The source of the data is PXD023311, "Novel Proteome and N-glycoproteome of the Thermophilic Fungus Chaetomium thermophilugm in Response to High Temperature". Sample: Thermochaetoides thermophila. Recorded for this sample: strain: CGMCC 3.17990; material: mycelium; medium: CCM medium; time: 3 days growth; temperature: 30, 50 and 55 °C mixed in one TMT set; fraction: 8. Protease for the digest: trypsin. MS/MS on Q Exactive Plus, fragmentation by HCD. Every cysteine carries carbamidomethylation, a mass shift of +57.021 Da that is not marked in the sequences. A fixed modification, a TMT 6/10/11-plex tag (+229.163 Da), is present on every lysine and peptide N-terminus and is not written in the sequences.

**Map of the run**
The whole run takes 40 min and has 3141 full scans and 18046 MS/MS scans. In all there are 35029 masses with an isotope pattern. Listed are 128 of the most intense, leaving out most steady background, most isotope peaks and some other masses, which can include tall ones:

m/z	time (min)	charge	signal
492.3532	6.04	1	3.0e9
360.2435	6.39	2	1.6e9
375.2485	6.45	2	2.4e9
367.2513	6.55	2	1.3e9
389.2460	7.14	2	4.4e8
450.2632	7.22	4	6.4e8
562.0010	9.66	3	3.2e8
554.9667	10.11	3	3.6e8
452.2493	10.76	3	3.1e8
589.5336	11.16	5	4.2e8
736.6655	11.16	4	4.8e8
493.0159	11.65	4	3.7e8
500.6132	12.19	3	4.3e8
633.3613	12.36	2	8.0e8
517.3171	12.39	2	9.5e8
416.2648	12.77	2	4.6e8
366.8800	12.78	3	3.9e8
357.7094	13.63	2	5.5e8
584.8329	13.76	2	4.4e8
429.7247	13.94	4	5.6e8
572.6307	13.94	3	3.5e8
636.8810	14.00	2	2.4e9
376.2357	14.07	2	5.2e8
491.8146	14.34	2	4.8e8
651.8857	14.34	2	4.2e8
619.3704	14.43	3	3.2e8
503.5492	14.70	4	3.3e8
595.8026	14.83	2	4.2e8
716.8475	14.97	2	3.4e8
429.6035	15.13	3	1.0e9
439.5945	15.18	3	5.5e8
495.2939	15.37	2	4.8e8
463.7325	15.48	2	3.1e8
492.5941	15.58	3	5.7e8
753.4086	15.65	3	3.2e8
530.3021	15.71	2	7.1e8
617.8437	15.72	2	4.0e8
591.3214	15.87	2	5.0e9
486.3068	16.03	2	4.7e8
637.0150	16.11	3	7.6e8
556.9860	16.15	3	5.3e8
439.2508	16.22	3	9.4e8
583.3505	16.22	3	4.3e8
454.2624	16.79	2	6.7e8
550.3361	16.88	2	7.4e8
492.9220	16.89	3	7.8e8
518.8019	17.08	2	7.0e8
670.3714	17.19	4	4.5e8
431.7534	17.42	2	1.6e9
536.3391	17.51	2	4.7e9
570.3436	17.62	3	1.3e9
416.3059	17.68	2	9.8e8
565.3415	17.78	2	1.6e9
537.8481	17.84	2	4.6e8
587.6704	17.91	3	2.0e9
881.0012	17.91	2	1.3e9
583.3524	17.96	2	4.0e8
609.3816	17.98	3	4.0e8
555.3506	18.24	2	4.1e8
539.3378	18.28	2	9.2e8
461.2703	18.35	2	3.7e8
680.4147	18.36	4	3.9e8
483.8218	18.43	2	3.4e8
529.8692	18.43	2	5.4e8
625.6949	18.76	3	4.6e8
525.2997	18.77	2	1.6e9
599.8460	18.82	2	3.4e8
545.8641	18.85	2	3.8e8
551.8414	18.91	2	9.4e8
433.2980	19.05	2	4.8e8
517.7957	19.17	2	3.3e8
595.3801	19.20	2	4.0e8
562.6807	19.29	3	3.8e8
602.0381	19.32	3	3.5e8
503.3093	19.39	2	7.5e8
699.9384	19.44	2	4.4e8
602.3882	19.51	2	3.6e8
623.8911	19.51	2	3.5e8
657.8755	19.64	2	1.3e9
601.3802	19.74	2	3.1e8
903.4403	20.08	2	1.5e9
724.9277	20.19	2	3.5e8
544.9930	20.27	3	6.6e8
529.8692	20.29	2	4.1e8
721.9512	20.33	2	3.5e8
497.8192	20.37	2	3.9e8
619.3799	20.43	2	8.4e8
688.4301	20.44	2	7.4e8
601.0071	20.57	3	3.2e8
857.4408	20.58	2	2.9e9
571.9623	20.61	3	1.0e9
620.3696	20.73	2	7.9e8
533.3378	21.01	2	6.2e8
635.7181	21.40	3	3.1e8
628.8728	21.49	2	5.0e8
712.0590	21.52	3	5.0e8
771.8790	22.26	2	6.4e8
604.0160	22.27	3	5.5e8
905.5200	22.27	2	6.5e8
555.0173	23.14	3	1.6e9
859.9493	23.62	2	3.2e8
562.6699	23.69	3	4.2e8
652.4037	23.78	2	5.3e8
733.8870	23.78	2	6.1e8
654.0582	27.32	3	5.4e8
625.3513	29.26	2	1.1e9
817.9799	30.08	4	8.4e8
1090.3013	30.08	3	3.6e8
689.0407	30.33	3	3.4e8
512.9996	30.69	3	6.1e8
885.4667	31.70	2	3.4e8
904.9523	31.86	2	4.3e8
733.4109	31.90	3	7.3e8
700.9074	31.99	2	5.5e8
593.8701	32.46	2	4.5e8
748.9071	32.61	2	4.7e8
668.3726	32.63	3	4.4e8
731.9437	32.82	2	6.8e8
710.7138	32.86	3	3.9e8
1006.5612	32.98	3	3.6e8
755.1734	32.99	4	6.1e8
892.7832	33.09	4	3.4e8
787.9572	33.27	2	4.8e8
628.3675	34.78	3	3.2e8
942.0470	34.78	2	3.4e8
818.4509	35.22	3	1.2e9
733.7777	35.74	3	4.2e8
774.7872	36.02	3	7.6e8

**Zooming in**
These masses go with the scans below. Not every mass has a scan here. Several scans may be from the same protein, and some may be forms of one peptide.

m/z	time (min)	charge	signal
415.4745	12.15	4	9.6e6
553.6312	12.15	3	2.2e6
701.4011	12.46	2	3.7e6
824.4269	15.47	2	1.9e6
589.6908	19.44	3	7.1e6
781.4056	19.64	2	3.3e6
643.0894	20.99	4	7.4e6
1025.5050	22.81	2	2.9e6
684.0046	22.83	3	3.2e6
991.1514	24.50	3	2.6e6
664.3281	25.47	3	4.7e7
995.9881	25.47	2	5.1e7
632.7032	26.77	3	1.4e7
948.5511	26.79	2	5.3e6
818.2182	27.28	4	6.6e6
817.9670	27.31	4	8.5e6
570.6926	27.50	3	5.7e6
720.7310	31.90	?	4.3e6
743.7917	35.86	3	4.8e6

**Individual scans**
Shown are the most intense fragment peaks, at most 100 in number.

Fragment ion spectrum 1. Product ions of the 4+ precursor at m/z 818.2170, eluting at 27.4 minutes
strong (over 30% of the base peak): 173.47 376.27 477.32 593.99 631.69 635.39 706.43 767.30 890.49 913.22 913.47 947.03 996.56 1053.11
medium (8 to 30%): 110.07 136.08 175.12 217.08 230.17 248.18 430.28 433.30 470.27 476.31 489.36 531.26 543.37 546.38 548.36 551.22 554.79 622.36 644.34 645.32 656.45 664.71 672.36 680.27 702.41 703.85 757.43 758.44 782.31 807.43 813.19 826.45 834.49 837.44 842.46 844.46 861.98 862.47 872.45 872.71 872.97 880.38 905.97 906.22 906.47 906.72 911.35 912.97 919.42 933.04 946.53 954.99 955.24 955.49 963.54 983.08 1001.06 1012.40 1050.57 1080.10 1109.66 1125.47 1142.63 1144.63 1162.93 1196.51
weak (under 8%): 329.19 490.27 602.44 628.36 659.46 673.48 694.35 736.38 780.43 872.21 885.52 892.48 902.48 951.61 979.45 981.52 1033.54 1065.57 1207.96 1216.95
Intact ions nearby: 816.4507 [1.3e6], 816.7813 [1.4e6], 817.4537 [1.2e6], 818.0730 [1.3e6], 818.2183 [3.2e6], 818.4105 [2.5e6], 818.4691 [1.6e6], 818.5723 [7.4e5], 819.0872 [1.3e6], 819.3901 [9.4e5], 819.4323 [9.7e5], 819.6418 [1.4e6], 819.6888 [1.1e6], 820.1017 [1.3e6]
Matched peaks: b13++ at 947.03; b14++ at 996.56; y4+ at 635.39; b12++ at 890.49; y2+ at 477.32; y1+ at 376.27; b15++ at 1053.11; y5+ at 706.43; b12+++ at 593.99; b13+++ at 631.69; y3+ at 548.36; whole tag at 230.17; b14+++ at 664.71; y6+ at 834.49; H immonium at 110.07; b10++ at 826.45; y8+ at 1050.57; b11++ at 861.98; b4++ at 476.31; y7+ at 963.54; b16++ at 1109.66; SE internal at 217.08; b15+++ at 702.41; y8-NH3+ at 1033.54; b4+ at 951.61
What it could be:
- VQHKPVWGTCAGLVLLSEQASATK with an M+2 precursor | secure, 99%
Source protein: glutaminase (CTHT_0037180, G0S7W0, Chaetomium thermophilum)

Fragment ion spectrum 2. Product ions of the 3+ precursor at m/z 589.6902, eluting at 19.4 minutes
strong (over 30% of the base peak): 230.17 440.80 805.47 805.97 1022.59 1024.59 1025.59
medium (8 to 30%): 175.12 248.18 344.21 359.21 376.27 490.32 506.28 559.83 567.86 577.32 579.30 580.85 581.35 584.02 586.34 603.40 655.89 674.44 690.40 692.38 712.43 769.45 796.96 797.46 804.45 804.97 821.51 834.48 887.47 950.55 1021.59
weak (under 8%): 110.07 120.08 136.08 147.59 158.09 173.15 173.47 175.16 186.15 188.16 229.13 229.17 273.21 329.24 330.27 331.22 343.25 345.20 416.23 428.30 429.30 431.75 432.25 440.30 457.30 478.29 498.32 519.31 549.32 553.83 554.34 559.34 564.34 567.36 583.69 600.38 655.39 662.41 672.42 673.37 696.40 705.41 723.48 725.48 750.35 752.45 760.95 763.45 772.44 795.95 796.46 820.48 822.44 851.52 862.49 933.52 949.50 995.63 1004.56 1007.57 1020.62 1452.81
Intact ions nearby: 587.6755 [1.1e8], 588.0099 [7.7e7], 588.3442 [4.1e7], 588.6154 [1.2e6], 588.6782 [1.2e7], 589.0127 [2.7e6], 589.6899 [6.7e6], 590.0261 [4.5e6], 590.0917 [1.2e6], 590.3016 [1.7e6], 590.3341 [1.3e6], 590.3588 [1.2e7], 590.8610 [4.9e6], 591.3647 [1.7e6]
Matched peaks: whole tag at 230.17; y3++ at 440.80; b6+ at 887.47; y1+ at 376.27; b1+ at 344.21; precursor-NH3+++ at 584.02; b3+ at 586.34; y7++ at 655.89; y8++ at 712.43; b2+ at 457.30; b8++ at 696.40; a2+ at 429.30; b4+ at 673.37; y4++ at 498.32; precursor-H2O+++ at 583.69; b5+ at 772.44; y4+ at 995.63; F immonium at 120.08
What it could be:
- NIESVDFKK | secure, 99%
Source protein: Modin (CTHT_0021150, G0S8B5, Chaetomium thermophilum)
Probable co-eluting peptide: DAYILGAAR (2+), giving y1+ at 175.12; b2+ at 416.23; b3+ at 579.30; y6+ at 600.38; b4+ at 692.38; y7+ at 763.45; y8+ at 834.48; b6+ at 862.49; b7+ at 933.52; b8+ at 1004.56

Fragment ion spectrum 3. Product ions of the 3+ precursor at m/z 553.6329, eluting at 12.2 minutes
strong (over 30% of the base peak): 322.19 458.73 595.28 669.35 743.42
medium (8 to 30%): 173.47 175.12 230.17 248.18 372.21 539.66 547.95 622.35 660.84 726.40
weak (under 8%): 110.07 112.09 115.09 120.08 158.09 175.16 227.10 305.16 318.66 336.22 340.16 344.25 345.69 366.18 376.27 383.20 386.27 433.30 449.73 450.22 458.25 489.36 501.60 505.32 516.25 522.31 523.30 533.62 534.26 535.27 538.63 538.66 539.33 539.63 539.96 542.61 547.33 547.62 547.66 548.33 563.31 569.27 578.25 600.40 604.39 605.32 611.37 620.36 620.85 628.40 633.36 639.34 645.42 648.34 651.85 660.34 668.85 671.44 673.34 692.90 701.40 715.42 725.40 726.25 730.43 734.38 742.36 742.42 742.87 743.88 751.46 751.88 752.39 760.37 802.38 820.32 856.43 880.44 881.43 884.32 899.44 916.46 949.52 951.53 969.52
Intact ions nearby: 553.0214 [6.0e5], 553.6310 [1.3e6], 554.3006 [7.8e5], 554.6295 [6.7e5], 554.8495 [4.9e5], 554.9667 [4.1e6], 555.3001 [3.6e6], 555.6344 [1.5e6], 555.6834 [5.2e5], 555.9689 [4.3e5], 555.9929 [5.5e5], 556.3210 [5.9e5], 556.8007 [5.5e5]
Matched peaks: b4+ at 743.42; y7++ at 458.73; y2+ at 322.19; PERPD internal at 595.28; b9++ at 669.35; precursor-NH3+++ at 547.95; b4++ at 372.21; b4-NH3+ at 726.40; b9-NH3++ at 660.84; whole tag at 230.17; y1+ at 175.12; b3+ at 628.40; y7-NH3++ at 450.22; y7-NH3+ at 899.44; y4+ at 534.26; PER internal at 383.20; y5++ at 345.69; y2-NH3+ at 305.16; F immonium at 120.08; b1+ at 386.27; y7+ at 916.46; b7++ at 563.31; y1-NH3+ at 158.09; y5-NH3+ at 673.34; y7-H2O++ at 449.73; y6-NH3+ at 802.38; y8++ at 516.25; b6+ at 969.52; R-NH3 immonium at 112.09; b9-H2O++ at 660.34; a3+ at 600.40; b3-NH3+ at 611.37; b10-NH3++ at 734.38; PE internal at 227.10
What it could be:
- RLEDPERPDFR | secure, 99%
Source protein: Modin (CTHT_0021150, G0S8B5, Chaetomium thermophilum)

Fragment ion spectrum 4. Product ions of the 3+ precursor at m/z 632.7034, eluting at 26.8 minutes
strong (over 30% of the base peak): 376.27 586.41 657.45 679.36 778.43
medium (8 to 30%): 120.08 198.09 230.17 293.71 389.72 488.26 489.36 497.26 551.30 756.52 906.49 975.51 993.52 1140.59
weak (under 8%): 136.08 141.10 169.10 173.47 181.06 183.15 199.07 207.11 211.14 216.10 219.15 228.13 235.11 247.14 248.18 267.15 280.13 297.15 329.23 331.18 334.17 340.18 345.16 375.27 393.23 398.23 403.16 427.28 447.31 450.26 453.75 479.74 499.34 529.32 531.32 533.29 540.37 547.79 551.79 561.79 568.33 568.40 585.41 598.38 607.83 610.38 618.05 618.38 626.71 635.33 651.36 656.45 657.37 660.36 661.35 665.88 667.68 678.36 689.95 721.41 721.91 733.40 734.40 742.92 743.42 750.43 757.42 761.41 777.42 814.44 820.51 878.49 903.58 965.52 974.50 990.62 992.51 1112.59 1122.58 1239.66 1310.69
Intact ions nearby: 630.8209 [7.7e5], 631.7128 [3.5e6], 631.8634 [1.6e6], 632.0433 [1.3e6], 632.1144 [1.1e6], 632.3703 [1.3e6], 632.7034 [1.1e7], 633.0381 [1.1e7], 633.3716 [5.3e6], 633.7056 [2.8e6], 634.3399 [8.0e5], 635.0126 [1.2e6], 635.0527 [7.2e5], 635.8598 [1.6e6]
Matched peaks: y3+ at 586.41; b4+ at 679.36; y4+ at 657.45; b5+ at 778.43; y1+ at 376.27; b7-H2O+ at 975.51; F immonium at 120.08; y3++ at 293.71; b7+ at 993.52; y2+ at 489.36; y5+ at 756.52; b6+ at 906.49; b8+ at 1140.59; QS-H2O internal at 198.09; whole tag at 230.17; b3+ at 551.30; y7+ at 990.62; a5+ at 750.43; PL-CO internal at 183.15; QV internal at 228.13; b9+ at 1239.66; b8-H2O+ at 1122.58; SF internal at 235.11; a4+ at 651.36; a8+ at 1112.59; Y immonium at 136.08; y6+ at 903.58; b10+ at 1310.69; b3-H2O+ at 533.29; QS internal at 216.10; FV internal at 247.14; FV-CO internal at 219.15; y4++ at 329.23; SF-CO internal at 207.11; b2+ at 450.26; SFV internal at 334.17; a7+ at 965.52; AP internal at 169.10; a6+ at 878.49; b4-H2O+ at 661.35; PL internal at 211.14; y3-H2O+ at 568.40; b1+ at 393.23; AP-CO internal at 141.10
What it could be:
- YGTQVQSFVAPLK | secure, 99%
Source protein: glutaminase (CTHT_0037180, G0S7W0, Chaetomium thermophilum)

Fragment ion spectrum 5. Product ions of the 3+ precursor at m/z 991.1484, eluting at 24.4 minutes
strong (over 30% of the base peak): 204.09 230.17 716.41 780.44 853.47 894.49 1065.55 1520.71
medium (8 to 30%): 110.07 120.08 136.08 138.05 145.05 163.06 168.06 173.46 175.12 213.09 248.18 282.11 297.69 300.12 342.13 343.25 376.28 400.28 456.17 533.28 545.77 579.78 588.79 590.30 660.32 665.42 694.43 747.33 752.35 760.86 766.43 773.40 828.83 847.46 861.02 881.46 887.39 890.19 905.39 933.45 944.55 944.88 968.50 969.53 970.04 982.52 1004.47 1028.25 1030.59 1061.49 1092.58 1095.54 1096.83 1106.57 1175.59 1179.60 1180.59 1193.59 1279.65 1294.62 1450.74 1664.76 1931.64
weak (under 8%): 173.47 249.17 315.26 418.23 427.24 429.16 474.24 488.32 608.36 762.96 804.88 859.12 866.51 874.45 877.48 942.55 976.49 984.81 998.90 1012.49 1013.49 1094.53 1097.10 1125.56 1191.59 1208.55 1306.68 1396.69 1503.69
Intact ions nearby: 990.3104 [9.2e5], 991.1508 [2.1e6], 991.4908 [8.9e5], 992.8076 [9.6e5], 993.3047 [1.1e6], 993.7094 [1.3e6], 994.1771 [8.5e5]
Matched peaks: b7+ at 894.49; y6+ at 716.41; b6+ at 780.44; y7+ at 853.47; whole tag at 230.17; y13+ at 1520.71; y9+ at 1065.55; y13++ at 760.86; b9+ at 1106.57; b5+ at 665.42; PD internal at 213.09; H immonium at 110.07; y1+ at 175.12; b2+ at 400.28; b10+ at 1193.59; PDS-H2O internal at 282.11; b1+ at 343.25; PED internal at 342.13; b10-H2O+ at 1175.59; PDS internal at 300.12; y8+ at 968.50; y11+ at 1294.62; b13+ at 1450.74; y13-NH3++ at 752.35; y10++ at 590.30; PEDN internal at 456.17; y9++ at 533.28; y15+ at 1664.76; y4+ at 488.32; y13-NH3+ at 1503.69; a1+ at 315.26; y7++ at 427.24; SPED internal at 429.16; y7-H2O++ at 418.23; b11+ at 1306.68; precursor-H2O+++ at 984.81
What it could be:
- LGPPADNPDSLGSPEDNPDHPMSLLR with an M+1 precursor | secure, 99%
Source protein: Modin (CTHT_0021150, G0S8B5, Chaetomium thermophilum)

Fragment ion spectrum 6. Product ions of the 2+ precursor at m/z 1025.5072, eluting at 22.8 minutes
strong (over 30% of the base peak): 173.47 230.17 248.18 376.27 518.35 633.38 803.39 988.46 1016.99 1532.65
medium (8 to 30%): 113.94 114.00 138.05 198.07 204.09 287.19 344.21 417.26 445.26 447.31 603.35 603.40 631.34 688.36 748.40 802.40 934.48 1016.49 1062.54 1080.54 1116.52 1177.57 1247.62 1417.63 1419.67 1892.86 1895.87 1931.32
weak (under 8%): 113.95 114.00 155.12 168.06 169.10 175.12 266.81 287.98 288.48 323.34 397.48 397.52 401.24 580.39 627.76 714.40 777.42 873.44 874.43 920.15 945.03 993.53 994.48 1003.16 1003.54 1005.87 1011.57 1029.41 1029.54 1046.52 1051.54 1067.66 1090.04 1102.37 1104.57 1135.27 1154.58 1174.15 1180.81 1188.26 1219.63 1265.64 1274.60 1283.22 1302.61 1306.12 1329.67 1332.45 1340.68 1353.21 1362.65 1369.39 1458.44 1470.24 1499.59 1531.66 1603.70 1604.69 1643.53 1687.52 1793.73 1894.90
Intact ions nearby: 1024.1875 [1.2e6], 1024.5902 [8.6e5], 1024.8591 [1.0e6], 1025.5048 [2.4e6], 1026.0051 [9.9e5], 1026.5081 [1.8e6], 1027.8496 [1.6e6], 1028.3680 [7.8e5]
Matched peaks: whole tag at 230.17; y3+ at 518.35; b6+ at 803.39; precursor-NH3++ at 1016.99; y1+ at 376.27; y4+ at 633.38; b8+ at 988.46; b12+ at 1532.65; precursor-H2O++ at 1016.49; b3+ at 445.26; y2+ at 447.31; y6+ at 934.48; y9+ at 1247.62; b9+ at 1116.52; b11+ at 1417.63; y5+ at 748.40; b4+ at 631.34; b5+ at 688.36; y11+ at 1419.67; y7+ at 1062.54; a3+ at 417.26; a4+ at 603.35; b1+ at 287.19; b2+ at 344.21; y10+ at 1362.65; b10+ at 1302.61; b13+ iso1 at 1604.69; a10+ at 1274.60; b13+ at 1603.70; b7+ at 874.43
What it could be:
- GGTWGN[+0.9840]ANQWDDAAK | uncertain, 60%
- GGTWGNAN[+0.9840]QWDDAAK | outside chance, 35%
Source protein: N-acetylmuramoyl-L-alanine amidase (CTHT_0004320, G0RZV3, Chaetomium thermophilum)

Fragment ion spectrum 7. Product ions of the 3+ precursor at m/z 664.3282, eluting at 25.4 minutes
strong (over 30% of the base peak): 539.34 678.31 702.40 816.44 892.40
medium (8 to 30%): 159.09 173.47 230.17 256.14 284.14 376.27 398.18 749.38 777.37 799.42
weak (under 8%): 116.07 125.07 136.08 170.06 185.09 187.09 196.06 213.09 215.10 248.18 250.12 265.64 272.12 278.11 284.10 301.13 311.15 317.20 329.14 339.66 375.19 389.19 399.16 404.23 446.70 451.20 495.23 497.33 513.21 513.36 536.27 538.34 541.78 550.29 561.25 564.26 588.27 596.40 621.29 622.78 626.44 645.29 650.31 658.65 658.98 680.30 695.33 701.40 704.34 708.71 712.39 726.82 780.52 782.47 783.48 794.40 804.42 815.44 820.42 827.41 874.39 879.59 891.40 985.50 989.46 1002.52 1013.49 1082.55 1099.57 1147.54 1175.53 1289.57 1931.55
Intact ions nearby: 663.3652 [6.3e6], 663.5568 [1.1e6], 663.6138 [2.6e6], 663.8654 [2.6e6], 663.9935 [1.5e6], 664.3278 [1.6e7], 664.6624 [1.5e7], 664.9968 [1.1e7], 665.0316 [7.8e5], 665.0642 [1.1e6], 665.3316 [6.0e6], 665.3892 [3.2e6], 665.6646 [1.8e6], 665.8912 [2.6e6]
Matched peaks: b7+ at 892.40; y2+ at 539.34; y4+ at 816.44; b5+ at 678.31; y3+ at 702.40; y1+ at 376.27; b6+ at 777.37; W immonium at 159.09; PW-CO internal at 256.14; a6+ at 749.38; PWN internal at 398.18; PW internal at 284.14; y4-NH3+ at 799.42; whole tag at 230.17; y5+ at 1002.52; y5-NH3+ at 985.50; Y immonium at 136.08; b4+ at 621.29; b3+ at 564.26; y6+ at 1099.57; y6-NH3++ at 541.78; b8+ at 989.46; precursor-NH3+++ iso1 at 658.98; y6-NH3+ at 1082.55; NY-CO internal at 250.12; DP-CO internal at 185.09; a5+ at 650.31; DP internal at 213.09; PWNY internal at 561.25; b10+ at 1289.57; b9+ at 1175.53; precursor-NH3+++ at 658.65; b1+ at 317.20; y6++ at 550.29; WN internal at 301.13; DPWN internal at 513.21; b2+ at 404.23; VD internal at 215.10; GVD internal at 272.12; b7-H2O+ at 874.39; a9+ at 1147.54; a3+ at 536.27; NY internal at 278.11; GGVD internal at 329.14; DPW internal at 399.16
What it could be:
- SSCGGVDPWNYYK | secure, 99%
Source protein: N-acetylmuramoyl-L-alanine amidase (CTHT_0004320, G0RZV3, Chaetomium thermophilum)

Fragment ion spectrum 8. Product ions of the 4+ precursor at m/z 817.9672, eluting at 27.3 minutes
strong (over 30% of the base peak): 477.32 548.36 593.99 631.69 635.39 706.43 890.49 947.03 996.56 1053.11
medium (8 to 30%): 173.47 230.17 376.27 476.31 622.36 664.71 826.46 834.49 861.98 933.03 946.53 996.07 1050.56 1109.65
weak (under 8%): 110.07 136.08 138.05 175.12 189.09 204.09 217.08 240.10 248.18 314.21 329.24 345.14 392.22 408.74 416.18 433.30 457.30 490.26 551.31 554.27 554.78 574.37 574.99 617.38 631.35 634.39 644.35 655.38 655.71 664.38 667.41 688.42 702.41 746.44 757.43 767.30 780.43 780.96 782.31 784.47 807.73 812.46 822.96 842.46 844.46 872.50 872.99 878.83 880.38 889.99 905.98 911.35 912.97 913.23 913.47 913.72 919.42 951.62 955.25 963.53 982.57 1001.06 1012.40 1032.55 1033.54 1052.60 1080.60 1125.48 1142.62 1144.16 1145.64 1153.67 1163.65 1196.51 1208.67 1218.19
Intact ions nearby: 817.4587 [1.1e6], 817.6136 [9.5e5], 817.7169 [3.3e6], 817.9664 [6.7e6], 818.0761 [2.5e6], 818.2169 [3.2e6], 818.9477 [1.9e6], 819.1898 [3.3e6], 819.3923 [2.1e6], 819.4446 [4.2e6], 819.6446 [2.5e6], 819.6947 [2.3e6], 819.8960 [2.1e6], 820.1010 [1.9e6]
Matched peaks: b13++ at 947.03; b14++ at 996.56; b12++ at 890.49; y4+ at 635.39; y2+ at 477.32; b15++ at 1053.11; y5+ at 706.43; b12+++ at 593.99; b13+++ at 631.69; y3+ at 548.36; y1+ at 376.27; b14+++ at 664.71; y6+ at 834.49; y8+ at 1050.56; whole tag at 230.17; b11++ at 861.98; b10++ at 826.46; b16++ at 1109.65; b4++ at 476.31; y7+ at 963.53; b7++ at 667.41; SE internal at 217.08; b4+ at 951.62; b15+++ at 702.41; y4-H2O+ at 617.38; b6++ at 574.37; b17-H2O++ at 1144.16; b11+++ at 574.99; y5-H2O+ at 688.42; H immonium at 110.07; b9++ at 746.44; y8-NH3+ at 1033.54; y8-H2O+ at 1032.55; SEQ internal at 345.14; y9+ at 1163.65; y9-H2O+ at 1145.64; b2+ at 457.30; b10+++ at 551.31; SEQA internal at 416.18; SE-CO internal at 189.09; b1+ at 329.24; b18-H2O++ at 1208.67; y6-H2O++ at 408.74; LLS internal at 314.21
What it could be:
- VQHKPVWGTCAGLVLLSEQASATK with an M+1 precursor | secure, 99%
Source protein: glutaminase (CTHT_0037180, G0S7W0, Chaetomium thermophilum)

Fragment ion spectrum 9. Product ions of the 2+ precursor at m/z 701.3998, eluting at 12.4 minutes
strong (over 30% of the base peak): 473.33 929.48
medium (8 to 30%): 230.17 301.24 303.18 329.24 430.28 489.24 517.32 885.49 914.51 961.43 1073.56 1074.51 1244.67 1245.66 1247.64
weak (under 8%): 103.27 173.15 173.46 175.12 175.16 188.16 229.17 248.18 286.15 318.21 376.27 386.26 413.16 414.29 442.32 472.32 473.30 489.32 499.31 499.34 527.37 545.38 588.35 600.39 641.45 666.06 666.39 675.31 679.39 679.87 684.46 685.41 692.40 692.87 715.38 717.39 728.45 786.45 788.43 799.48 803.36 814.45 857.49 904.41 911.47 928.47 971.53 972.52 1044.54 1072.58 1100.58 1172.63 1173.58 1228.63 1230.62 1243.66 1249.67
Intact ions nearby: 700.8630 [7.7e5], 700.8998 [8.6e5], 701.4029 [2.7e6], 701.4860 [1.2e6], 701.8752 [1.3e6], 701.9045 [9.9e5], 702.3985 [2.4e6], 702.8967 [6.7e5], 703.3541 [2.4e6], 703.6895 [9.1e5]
Matched peaks: y2+ at 473.33; b7+ at 929.48; whole tag at 230.17; b1+ at 329.24; a1+ at 301.24; b3+ at 517.32; y6+ at 885.49; b2+ at 430.28; y8+ at 1073.56; b6+ at 814.45; y1+ at 376.27; y7+ at 972.52; y3+ at 588.35; precursor-H2O++ at 692.40; a3+ at 489.32; b5+ at 685.41; b3-H2O+ at 499.31; PAED internal at 413.16; b7-H2O+ at 911.47; y4+ at 717.39; a6+ at 786.45; y5+ at 788.43
What it could be:
- VTSPAEDPK | secure, 99%
Source protein: Modin (CTHT_0021150, G0S8B5, Chaetomium thermophilum)

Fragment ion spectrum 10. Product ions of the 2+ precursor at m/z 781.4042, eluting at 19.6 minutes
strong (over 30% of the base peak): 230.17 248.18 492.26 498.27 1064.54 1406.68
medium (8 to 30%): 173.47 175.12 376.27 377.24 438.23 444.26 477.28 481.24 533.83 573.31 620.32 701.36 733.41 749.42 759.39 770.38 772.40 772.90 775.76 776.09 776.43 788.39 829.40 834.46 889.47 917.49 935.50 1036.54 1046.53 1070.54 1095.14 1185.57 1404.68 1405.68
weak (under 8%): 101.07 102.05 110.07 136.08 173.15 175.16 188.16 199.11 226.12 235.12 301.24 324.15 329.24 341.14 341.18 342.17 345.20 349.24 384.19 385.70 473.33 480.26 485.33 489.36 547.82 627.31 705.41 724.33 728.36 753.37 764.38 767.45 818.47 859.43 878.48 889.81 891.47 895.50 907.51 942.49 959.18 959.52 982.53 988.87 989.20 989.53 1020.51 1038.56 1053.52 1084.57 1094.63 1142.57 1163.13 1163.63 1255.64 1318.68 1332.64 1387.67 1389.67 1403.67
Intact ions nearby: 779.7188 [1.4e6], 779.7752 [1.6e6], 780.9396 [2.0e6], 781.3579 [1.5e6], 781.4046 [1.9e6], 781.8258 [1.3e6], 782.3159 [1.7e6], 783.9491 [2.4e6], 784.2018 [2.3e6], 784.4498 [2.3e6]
Matched peaks: y4+ at 498.27; whole tag at 230.17; b7+ at 1064.54; b2+ at 492.26; y1+ at 175.12; y9+ at 1070.54; y4-NH3+ at 481.24; b3+ at 620.32; b4+ at 733.41; a7+ at 1036.54; b5+ at 834.46; b7-H2O+ at 1046.53; y10+ at 1185.57; precursor-NH3++ at 772.90; b1+ at 377.24; b6-H2O+ at 917.49; b6+ at 935.50; precursor-H2O++ at 772.40; y7+ at 829.40; y3-NH3+ at 384.19; a4+ at 705.41; y8+ at 942.49; y6+ at 728.36; a1+ at 349.24; a6+ at 907.51; y9-NH3+ at 1053.52; E immonium at 102.05; EPP internal at 324.15; Q immonium at 101.07; y5+ at 627.31; y4-H2O+ at 480.26
What it could be:
- FDQLTTEPPER | secure, 99%
Source protein: Modin (CTHT_0021150, G0S8B5, Chaetomium thermophilum)

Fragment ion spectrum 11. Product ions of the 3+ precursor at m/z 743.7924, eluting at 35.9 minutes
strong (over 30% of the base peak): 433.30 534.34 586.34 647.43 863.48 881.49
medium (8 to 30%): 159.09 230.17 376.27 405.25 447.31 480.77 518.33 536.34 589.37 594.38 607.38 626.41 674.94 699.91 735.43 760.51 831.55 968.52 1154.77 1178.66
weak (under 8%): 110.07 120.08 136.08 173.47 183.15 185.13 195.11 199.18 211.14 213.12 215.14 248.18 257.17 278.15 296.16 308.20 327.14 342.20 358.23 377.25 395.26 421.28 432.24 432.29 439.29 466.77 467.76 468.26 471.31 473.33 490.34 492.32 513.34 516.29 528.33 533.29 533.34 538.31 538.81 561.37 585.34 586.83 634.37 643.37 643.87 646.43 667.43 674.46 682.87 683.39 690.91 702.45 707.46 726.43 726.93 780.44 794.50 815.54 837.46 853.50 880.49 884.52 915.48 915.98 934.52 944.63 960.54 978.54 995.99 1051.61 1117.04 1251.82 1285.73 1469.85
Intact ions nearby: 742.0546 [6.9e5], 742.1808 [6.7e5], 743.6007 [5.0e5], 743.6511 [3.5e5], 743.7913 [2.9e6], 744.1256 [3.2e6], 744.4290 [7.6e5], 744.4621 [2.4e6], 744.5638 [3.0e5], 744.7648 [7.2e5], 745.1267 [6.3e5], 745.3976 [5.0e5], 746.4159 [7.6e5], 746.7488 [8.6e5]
Matched peaks: b6+ at 881.49; b3+ at 586.34; y3+ at 534.34; y4+ at 647.43; y2+ at 433.30; b6-H2O+ at 863.48; PPPLLA internal at 589.37; y5+ at 760.51; PPPL internal at 405.25; y6+ at 831.55; y1+ at 376.27; y10++ at 626.41; y11++ at 674.94; PPPLL internal at 518.33; whole tag at 230.17; y9+ at 1154.77; y7+ at 944.63; b4+ at 683.39; a6+ at 853.50; PPLLA internal at 492.32; y10+ at 1251.82; b2+ at 471.31; b1+ at 358.23; PPLL internal at 421.28; PPL internal at 308.20; PP internal at 195.11; PL internal at 211.14; PPT-H2O internal at 278.15; PLLA internal at 395.26; PL-CO internal at 183.15; b10+ at 1285.73; b5+ at 780.44; b12+ at 1469.85; IT internal at 215.14; LA internal at 185.13; b7+ at 978.54; b7-H2O+ at 960.54; PPT internal at 296.16
What it could be:
- QIDPPTPPPLLAIITGK | secure, 99%
Source protein: Chitobiosyldiphosphodolichol beta-mannosyltransferase (CTHT_0035300, G0S6R2, Chaetomium thermophilum)

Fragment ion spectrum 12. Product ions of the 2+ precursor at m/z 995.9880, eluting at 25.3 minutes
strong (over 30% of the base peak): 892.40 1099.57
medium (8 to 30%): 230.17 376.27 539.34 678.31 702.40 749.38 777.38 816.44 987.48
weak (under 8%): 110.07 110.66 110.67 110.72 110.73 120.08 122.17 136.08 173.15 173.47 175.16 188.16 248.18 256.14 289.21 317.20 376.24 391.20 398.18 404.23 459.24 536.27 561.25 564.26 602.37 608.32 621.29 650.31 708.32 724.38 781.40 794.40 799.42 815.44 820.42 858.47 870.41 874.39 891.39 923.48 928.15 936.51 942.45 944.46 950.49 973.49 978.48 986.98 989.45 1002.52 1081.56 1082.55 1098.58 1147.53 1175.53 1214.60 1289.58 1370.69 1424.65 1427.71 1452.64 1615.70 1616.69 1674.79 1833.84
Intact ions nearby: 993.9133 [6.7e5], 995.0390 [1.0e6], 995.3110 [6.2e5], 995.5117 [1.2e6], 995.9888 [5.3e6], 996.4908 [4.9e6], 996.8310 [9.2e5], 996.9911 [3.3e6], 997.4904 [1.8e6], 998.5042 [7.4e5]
The same neutral mass as scan 7, at another charge and at about the same time. Recurring here: that scan's b9+, b10+, y1+, y2+, y3+, y4+, y5+ and y6+.
Matched peaks: b7+ at 892.40; y6+ at 1099.57; whole tag at 230.17; y1+ at 376.27; y2+ at 539.34; precursor-NH3++ at 987.48; y4+ at 816.44; y3+ at 702.40; b6+ at 777.38; a6+ at 749.38; b5+ at 678.31; precursor-H2O++ at 986.98; b1+ at 317.20; b10+ at 1289.58; b3+ at 564.26; y7+ at 1214.60; b2+ at 404.23; b9+ at 1175.53; b4+ at 621.29; a3+ at 536.27; y5+ at 1002.52; PWN internal at 398.18; b11+ at 1452.64; b7-H2O+ at 874.39; y10+ at 1427.71; y6-NH3+ at 1082.55; b8+ at 989.45; a1+ at 289.21; PWNY internal at 561.25; y4-NH3+ at 799.42; Y immonium at 136.08; y9+ at 1370.69; a2+ at 376.24; b12+ at 1615.70; a11+ at 1424.65; a5+ at 650.31; y12+ at 1674.79
What it could be:
- SSCGGVDPWNYYK | secure, 99%
Source protein: N-acetylmuramoyl-L-alanine amidase (CTHT_0004320, G0RZV3, Chaetomium thermophilum)

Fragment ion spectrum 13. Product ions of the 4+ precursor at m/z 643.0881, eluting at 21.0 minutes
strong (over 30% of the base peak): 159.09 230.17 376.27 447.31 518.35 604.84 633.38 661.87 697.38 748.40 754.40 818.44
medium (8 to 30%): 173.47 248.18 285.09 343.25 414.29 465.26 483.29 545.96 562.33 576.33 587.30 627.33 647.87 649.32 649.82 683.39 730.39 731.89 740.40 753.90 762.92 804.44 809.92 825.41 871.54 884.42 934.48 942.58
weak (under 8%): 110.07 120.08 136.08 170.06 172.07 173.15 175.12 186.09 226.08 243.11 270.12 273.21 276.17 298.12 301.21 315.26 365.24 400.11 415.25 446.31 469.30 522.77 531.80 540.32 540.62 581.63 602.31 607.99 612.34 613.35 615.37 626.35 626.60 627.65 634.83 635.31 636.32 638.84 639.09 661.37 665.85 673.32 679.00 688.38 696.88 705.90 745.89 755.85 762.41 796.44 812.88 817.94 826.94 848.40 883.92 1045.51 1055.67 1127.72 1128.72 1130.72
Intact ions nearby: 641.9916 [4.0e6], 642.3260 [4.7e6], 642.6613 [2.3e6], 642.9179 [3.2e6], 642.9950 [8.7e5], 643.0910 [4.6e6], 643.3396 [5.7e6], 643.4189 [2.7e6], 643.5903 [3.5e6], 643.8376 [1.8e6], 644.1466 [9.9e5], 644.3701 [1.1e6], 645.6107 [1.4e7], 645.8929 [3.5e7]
Matched peaks: b8++ at 661.87; y5+ at 748.40; y2+ at 447.31; b10++ at 754.40; b11++ at 818.44; b9++ at 697.38; y4+ at 633.38; W immonium at 159.09; y1+ at 376.27; y3+ at 518.35; whole tag at 230.17; b7++ at 604.84; y6+ at 934.48; b6++ at 576.33; b5++ at 483.29; b11-NH3++ at 809.92; y5-H2O+ at 730.39; b10-NH3++ at 745.89; precursor-NH3++++ iso1 at 639.09; NQ internal at 243.11; NA internal at 186.09; a1+ at 365.24; precursor-NH3++++ at 638.84; GN internal at 172.07; Y immonium at 136.08; y7-H2O++ at 522.77; y4-H2O+ at 615.37; y7-NH3+ at 1045.51; b9-H2O++ at 688.38
What it could be:
- YKGGTWGNANQWDDAAK | secure, 99%
Source protein: N-acetylmuramoyl-L-alanine amidase (CTHT_0004320, G0RZV3, Chaetomium thermophilum)

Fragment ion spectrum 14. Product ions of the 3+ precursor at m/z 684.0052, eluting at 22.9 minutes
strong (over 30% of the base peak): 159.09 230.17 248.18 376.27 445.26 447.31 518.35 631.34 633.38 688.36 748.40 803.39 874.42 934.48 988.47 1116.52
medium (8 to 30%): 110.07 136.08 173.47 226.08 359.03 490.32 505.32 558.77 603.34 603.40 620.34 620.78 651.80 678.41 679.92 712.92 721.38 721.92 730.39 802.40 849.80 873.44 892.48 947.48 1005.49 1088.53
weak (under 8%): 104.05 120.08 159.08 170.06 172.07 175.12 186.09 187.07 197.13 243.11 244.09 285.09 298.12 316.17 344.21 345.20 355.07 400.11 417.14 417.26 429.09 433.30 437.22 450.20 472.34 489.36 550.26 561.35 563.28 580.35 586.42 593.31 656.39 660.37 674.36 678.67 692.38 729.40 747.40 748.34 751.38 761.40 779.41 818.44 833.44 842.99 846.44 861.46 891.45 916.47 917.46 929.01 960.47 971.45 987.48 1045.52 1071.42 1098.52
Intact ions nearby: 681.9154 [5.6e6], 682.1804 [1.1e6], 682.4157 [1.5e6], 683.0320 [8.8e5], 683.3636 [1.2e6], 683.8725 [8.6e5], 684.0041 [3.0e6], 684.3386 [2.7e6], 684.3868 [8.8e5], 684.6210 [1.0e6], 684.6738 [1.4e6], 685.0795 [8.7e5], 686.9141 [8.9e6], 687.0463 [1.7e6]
Against scan 13, the neutral mass is about 519.33 Da lighter. Recurring here: that scan's y1+, y2+, y3+, y4+, y5+ and y6+.
Matched peaks: y5+ at 748.40; y1+ at 376.27; y2+ at 447.31; b6+ at 803.39; y4+ at 633.38; W immonium at 159.09; y3+ at 518.35; whole tag at 230.17; b9+ at 1116.52; y6+ at 934.48; b8+ at 988.47; b7+ at 874.42; b4+ at 631.34; b3+ at 445.26; b5+ at 688.36; y5-H2O+ at 730.39; a9+ at 1088.53; a4+ at 603.34; NQ internal at 243.11; y6-NH3+ at 917.46; AN internal at 186.09; GN[+0.9840]A internal at 244.09; y6-H2O+ at 916.47; a8+ at 960.47; y7-NH3+ at 1045.52; b8-NH3+ at 971.45; N[+0.9840]A internal at 187.07; b2+ at 344.21; b9-H2O+ at 1098.52; GT internal at 159.08; WDD internal at 417.14; a5+ at 660.37; a3+ at 417.26
What it could be:
- GGTWGN[+0.9840]ANQWDDAAK | favoured, 75%
- GGTWGNAN[+0.9840]QWDDAAK | outside chance, 20%
Source protein: N-acetylmuramoyl-L-alanine amidase (CTHT_0004320, G0RZV3, Chaetomium thermophilum)

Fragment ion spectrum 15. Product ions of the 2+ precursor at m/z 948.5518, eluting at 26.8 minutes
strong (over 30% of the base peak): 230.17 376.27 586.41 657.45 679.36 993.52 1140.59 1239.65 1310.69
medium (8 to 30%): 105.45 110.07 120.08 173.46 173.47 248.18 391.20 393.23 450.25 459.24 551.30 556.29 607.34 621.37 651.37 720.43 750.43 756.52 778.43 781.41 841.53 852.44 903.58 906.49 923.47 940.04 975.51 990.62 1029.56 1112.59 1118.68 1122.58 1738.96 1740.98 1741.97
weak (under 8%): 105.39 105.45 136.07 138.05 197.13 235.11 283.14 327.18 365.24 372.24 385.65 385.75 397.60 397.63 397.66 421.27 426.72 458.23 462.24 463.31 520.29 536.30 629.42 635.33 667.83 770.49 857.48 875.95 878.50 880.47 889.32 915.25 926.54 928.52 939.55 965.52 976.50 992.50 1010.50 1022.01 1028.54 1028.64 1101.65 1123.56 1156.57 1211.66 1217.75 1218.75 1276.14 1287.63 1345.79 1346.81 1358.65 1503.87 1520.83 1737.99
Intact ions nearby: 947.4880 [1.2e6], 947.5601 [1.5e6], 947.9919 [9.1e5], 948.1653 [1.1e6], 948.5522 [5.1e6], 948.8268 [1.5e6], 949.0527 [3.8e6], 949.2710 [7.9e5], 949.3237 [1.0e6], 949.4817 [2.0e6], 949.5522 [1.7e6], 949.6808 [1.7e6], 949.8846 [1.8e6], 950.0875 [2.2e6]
The same neutral mass as scan 4, at another charge and at about the same time. Shared peaks include that scan's b9+, b10+, y1+, y3+, y4+, y5+, y6+ and y7+.
Matched peaks: y3+ at 586.41; whole tag at 230.17; b9+ at 1239.65; b10+ at 1310.69; y1+ at 376.27; y4+ at 657.45; b4+ at 679.36; b8+ at 1140.59; b7+ at 993.52; b5+ at 778.43; precursor-NH3++ at 940.04; b6+ at 906.49; y8+ at 1118.68; y7+ at 990.62; b1+ at 393.23; y5+ at 756.52; y6+ at 903.58; F immonium at 120.08; b3+ at 551.30; b2+ at 450.25; a8+ at 1112.59; a5+ at 750.43; a4+ at 651.37; b8-H2O+ at 1122.58; b7-H2O+ at 975.51; a1+ at 365.24; y9+ iso1 at 1218.75; Y immonium at 136.07; y8-NH3+ at 1101.65; y12+ at 1503.87; b12+ at 1520.83; y9+ at 1217.75; a9+ at 1211.66; precursor-H2O++ at 939.55; a7+ at 965.52; b8-NH3+ at 1123.56; b7-NH3+ at 976.50; SF internal at 235.11
What it could be:
- YGTQVQSFVAPLK | secure, 99%
Source protein: glutaminase (CTHT_0037180, G0S7W0, Chaetomium thermophilum)

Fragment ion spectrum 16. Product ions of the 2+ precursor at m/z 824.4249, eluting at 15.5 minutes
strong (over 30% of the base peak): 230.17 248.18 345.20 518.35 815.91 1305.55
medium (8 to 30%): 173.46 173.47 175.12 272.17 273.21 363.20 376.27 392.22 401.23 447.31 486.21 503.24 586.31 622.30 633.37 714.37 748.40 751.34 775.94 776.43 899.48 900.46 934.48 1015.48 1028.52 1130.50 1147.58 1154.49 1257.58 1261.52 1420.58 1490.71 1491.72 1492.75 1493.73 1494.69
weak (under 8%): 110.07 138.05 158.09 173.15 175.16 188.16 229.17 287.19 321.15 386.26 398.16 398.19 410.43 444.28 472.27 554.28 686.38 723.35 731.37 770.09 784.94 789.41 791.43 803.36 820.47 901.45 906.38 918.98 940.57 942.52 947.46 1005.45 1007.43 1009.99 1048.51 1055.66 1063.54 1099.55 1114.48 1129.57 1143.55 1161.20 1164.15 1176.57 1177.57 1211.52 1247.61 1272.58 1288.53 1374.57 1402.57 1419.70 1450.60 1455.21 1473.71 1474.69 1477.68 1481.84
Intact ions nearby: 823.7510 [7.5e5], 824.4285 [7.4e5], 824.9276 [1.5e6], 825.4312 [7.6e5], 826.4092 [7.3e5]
Compared with scan 13, the neutral mass is about 921.49 Da lighter. Shared peaks include that scan's y1+, y2+, y3+, y4+, y5+ and y6+.
Matched peaks: whole tag at 230.17; precursor-NH3++ at 815.91; y3+ at 518.35; b8+ at 1130.50; y4+ at 633.37; b7+ at 1015.48; y1+ at 376.27; y6+ at 934.48; y5+ at 748.40; b2+ at 401.23; b5+ at 714.37; b4+ at 586.31; b6+ at 900.46; y2+ at 447.31; b10+ at 1272.58; b3+ at 472.27; b1+ at 287.19; y8+ iso1 at 1177.57; a5+ at 686.38; y8+ at 1176.57; a3+ at 444.28; y9+ at 1247.61; y5-NH3+ at 731.37
What it could be:
- GNANQWDDAAK | secure, 99%
Source protein: N-acetylmuramoyl-L-alanine amidase (CTHT_0004320, G0RZV3, Chaetomium thermophilum)

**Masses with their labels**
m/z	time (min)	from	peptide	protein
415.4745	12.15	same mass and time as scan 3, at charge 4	RLEDPERPDFR	Modin (G0S8B5)
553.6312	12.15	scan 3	RLEDPERPDFR	Modin (G0S8B5)
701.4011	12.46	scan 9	VTSPAEDPK	Modin (G0S8B5)
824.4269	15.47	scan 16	GNANQWDDAAK	N-acetylmuramoyl-L-alanine amidase (G0RZV3)
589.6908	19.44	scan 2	NIESVDFKK	Modin (G0S8B5)
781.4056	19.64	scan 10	FDQLTTEPPER	Modin (G0S8B5)
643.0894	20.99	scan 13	YKGGTWGNANQWDDAAK	N-acetylmuramoyl-L-alanine amidase (G0RZV3)
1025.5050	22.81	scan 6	GGTWGN[+0.9840]ANQWDDAAK (site uncertain)	N-acetylmuramoyl-L-alanine amidase (G0RZV3)
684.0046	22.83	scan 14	GGTWGN[+0.9840]ANQWDDAAK (site uncertain)	N-acetylmuramoyl-L-alanine amidase (G0RZV3)
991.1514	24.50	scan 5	LGPPADNPDSLGSPEDNPDHPMSLLR with an M+1 precursor	Modin (G0S8B5)
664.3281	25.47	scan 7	SSCGGVDPWNYYK	N-acetylmuramoyl-L-alanine amidase (G0RZV3)
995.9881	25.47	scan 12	SSCGGVDPWNYYK	N-acetylmuramoyl-L-alanine amidase (G0RZV3)
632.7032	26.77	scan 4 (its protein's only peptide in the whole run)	YGTQVQSFVAPLK	glutaminase (G0S7W0) (rests on one peptide)
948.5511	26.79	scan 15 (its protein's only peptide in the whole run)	YGTQVQSFVAPLK	glutaminase (G0S7W0) (rests on one peptide)
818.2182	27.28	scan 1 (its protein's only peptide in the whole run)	VQHKPVWGTCAGLVLLSEQASATK with an M+2 precursor	glutaminase (G0S7W0) (rests on one peptide)
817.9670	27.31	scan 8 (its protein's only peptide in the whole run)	VQHKPVWGTCAGLVLLSEQASATK with an M+1 precursor	glutaminase (G0S7W0) (rests on one peptide)
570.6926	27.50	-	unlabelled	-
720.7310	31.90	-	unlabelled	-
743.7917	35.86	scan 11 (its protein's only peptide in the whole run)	QIDPPTPPPLLAIITGK	Chitobiosyldiphosphodolichol beta-mannosyltransferase (G0S6R2) (rests on one peptide)

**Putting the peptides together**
- Scans 1, 4, 8 and 15: 2 peptides of glutaminase (CTHT_0037180, G0S7W0, Chaetomium thermophilum). These scans cover residues 88-111 and 130-142 of its 216 residues.
- Scans 2, 3, 5, 9 and 10: 5 peptides of Modin (CTHT_0021150, G0S8B5, Chaetomium thermophilum). These scans cover residues 195-220, 222-230, 348-356, 446-456 and 690-700 of its 824 residues.
- Scans 6, 7, 12, 13, 14 and 16: 4 peptides of N-acetylmuramoyl-L-alanine amidase (CTHT_0004320, G0RZV3, Chaetomium thermophilum). These scans cover residues 117-129 and 152-168 of its 237 residues.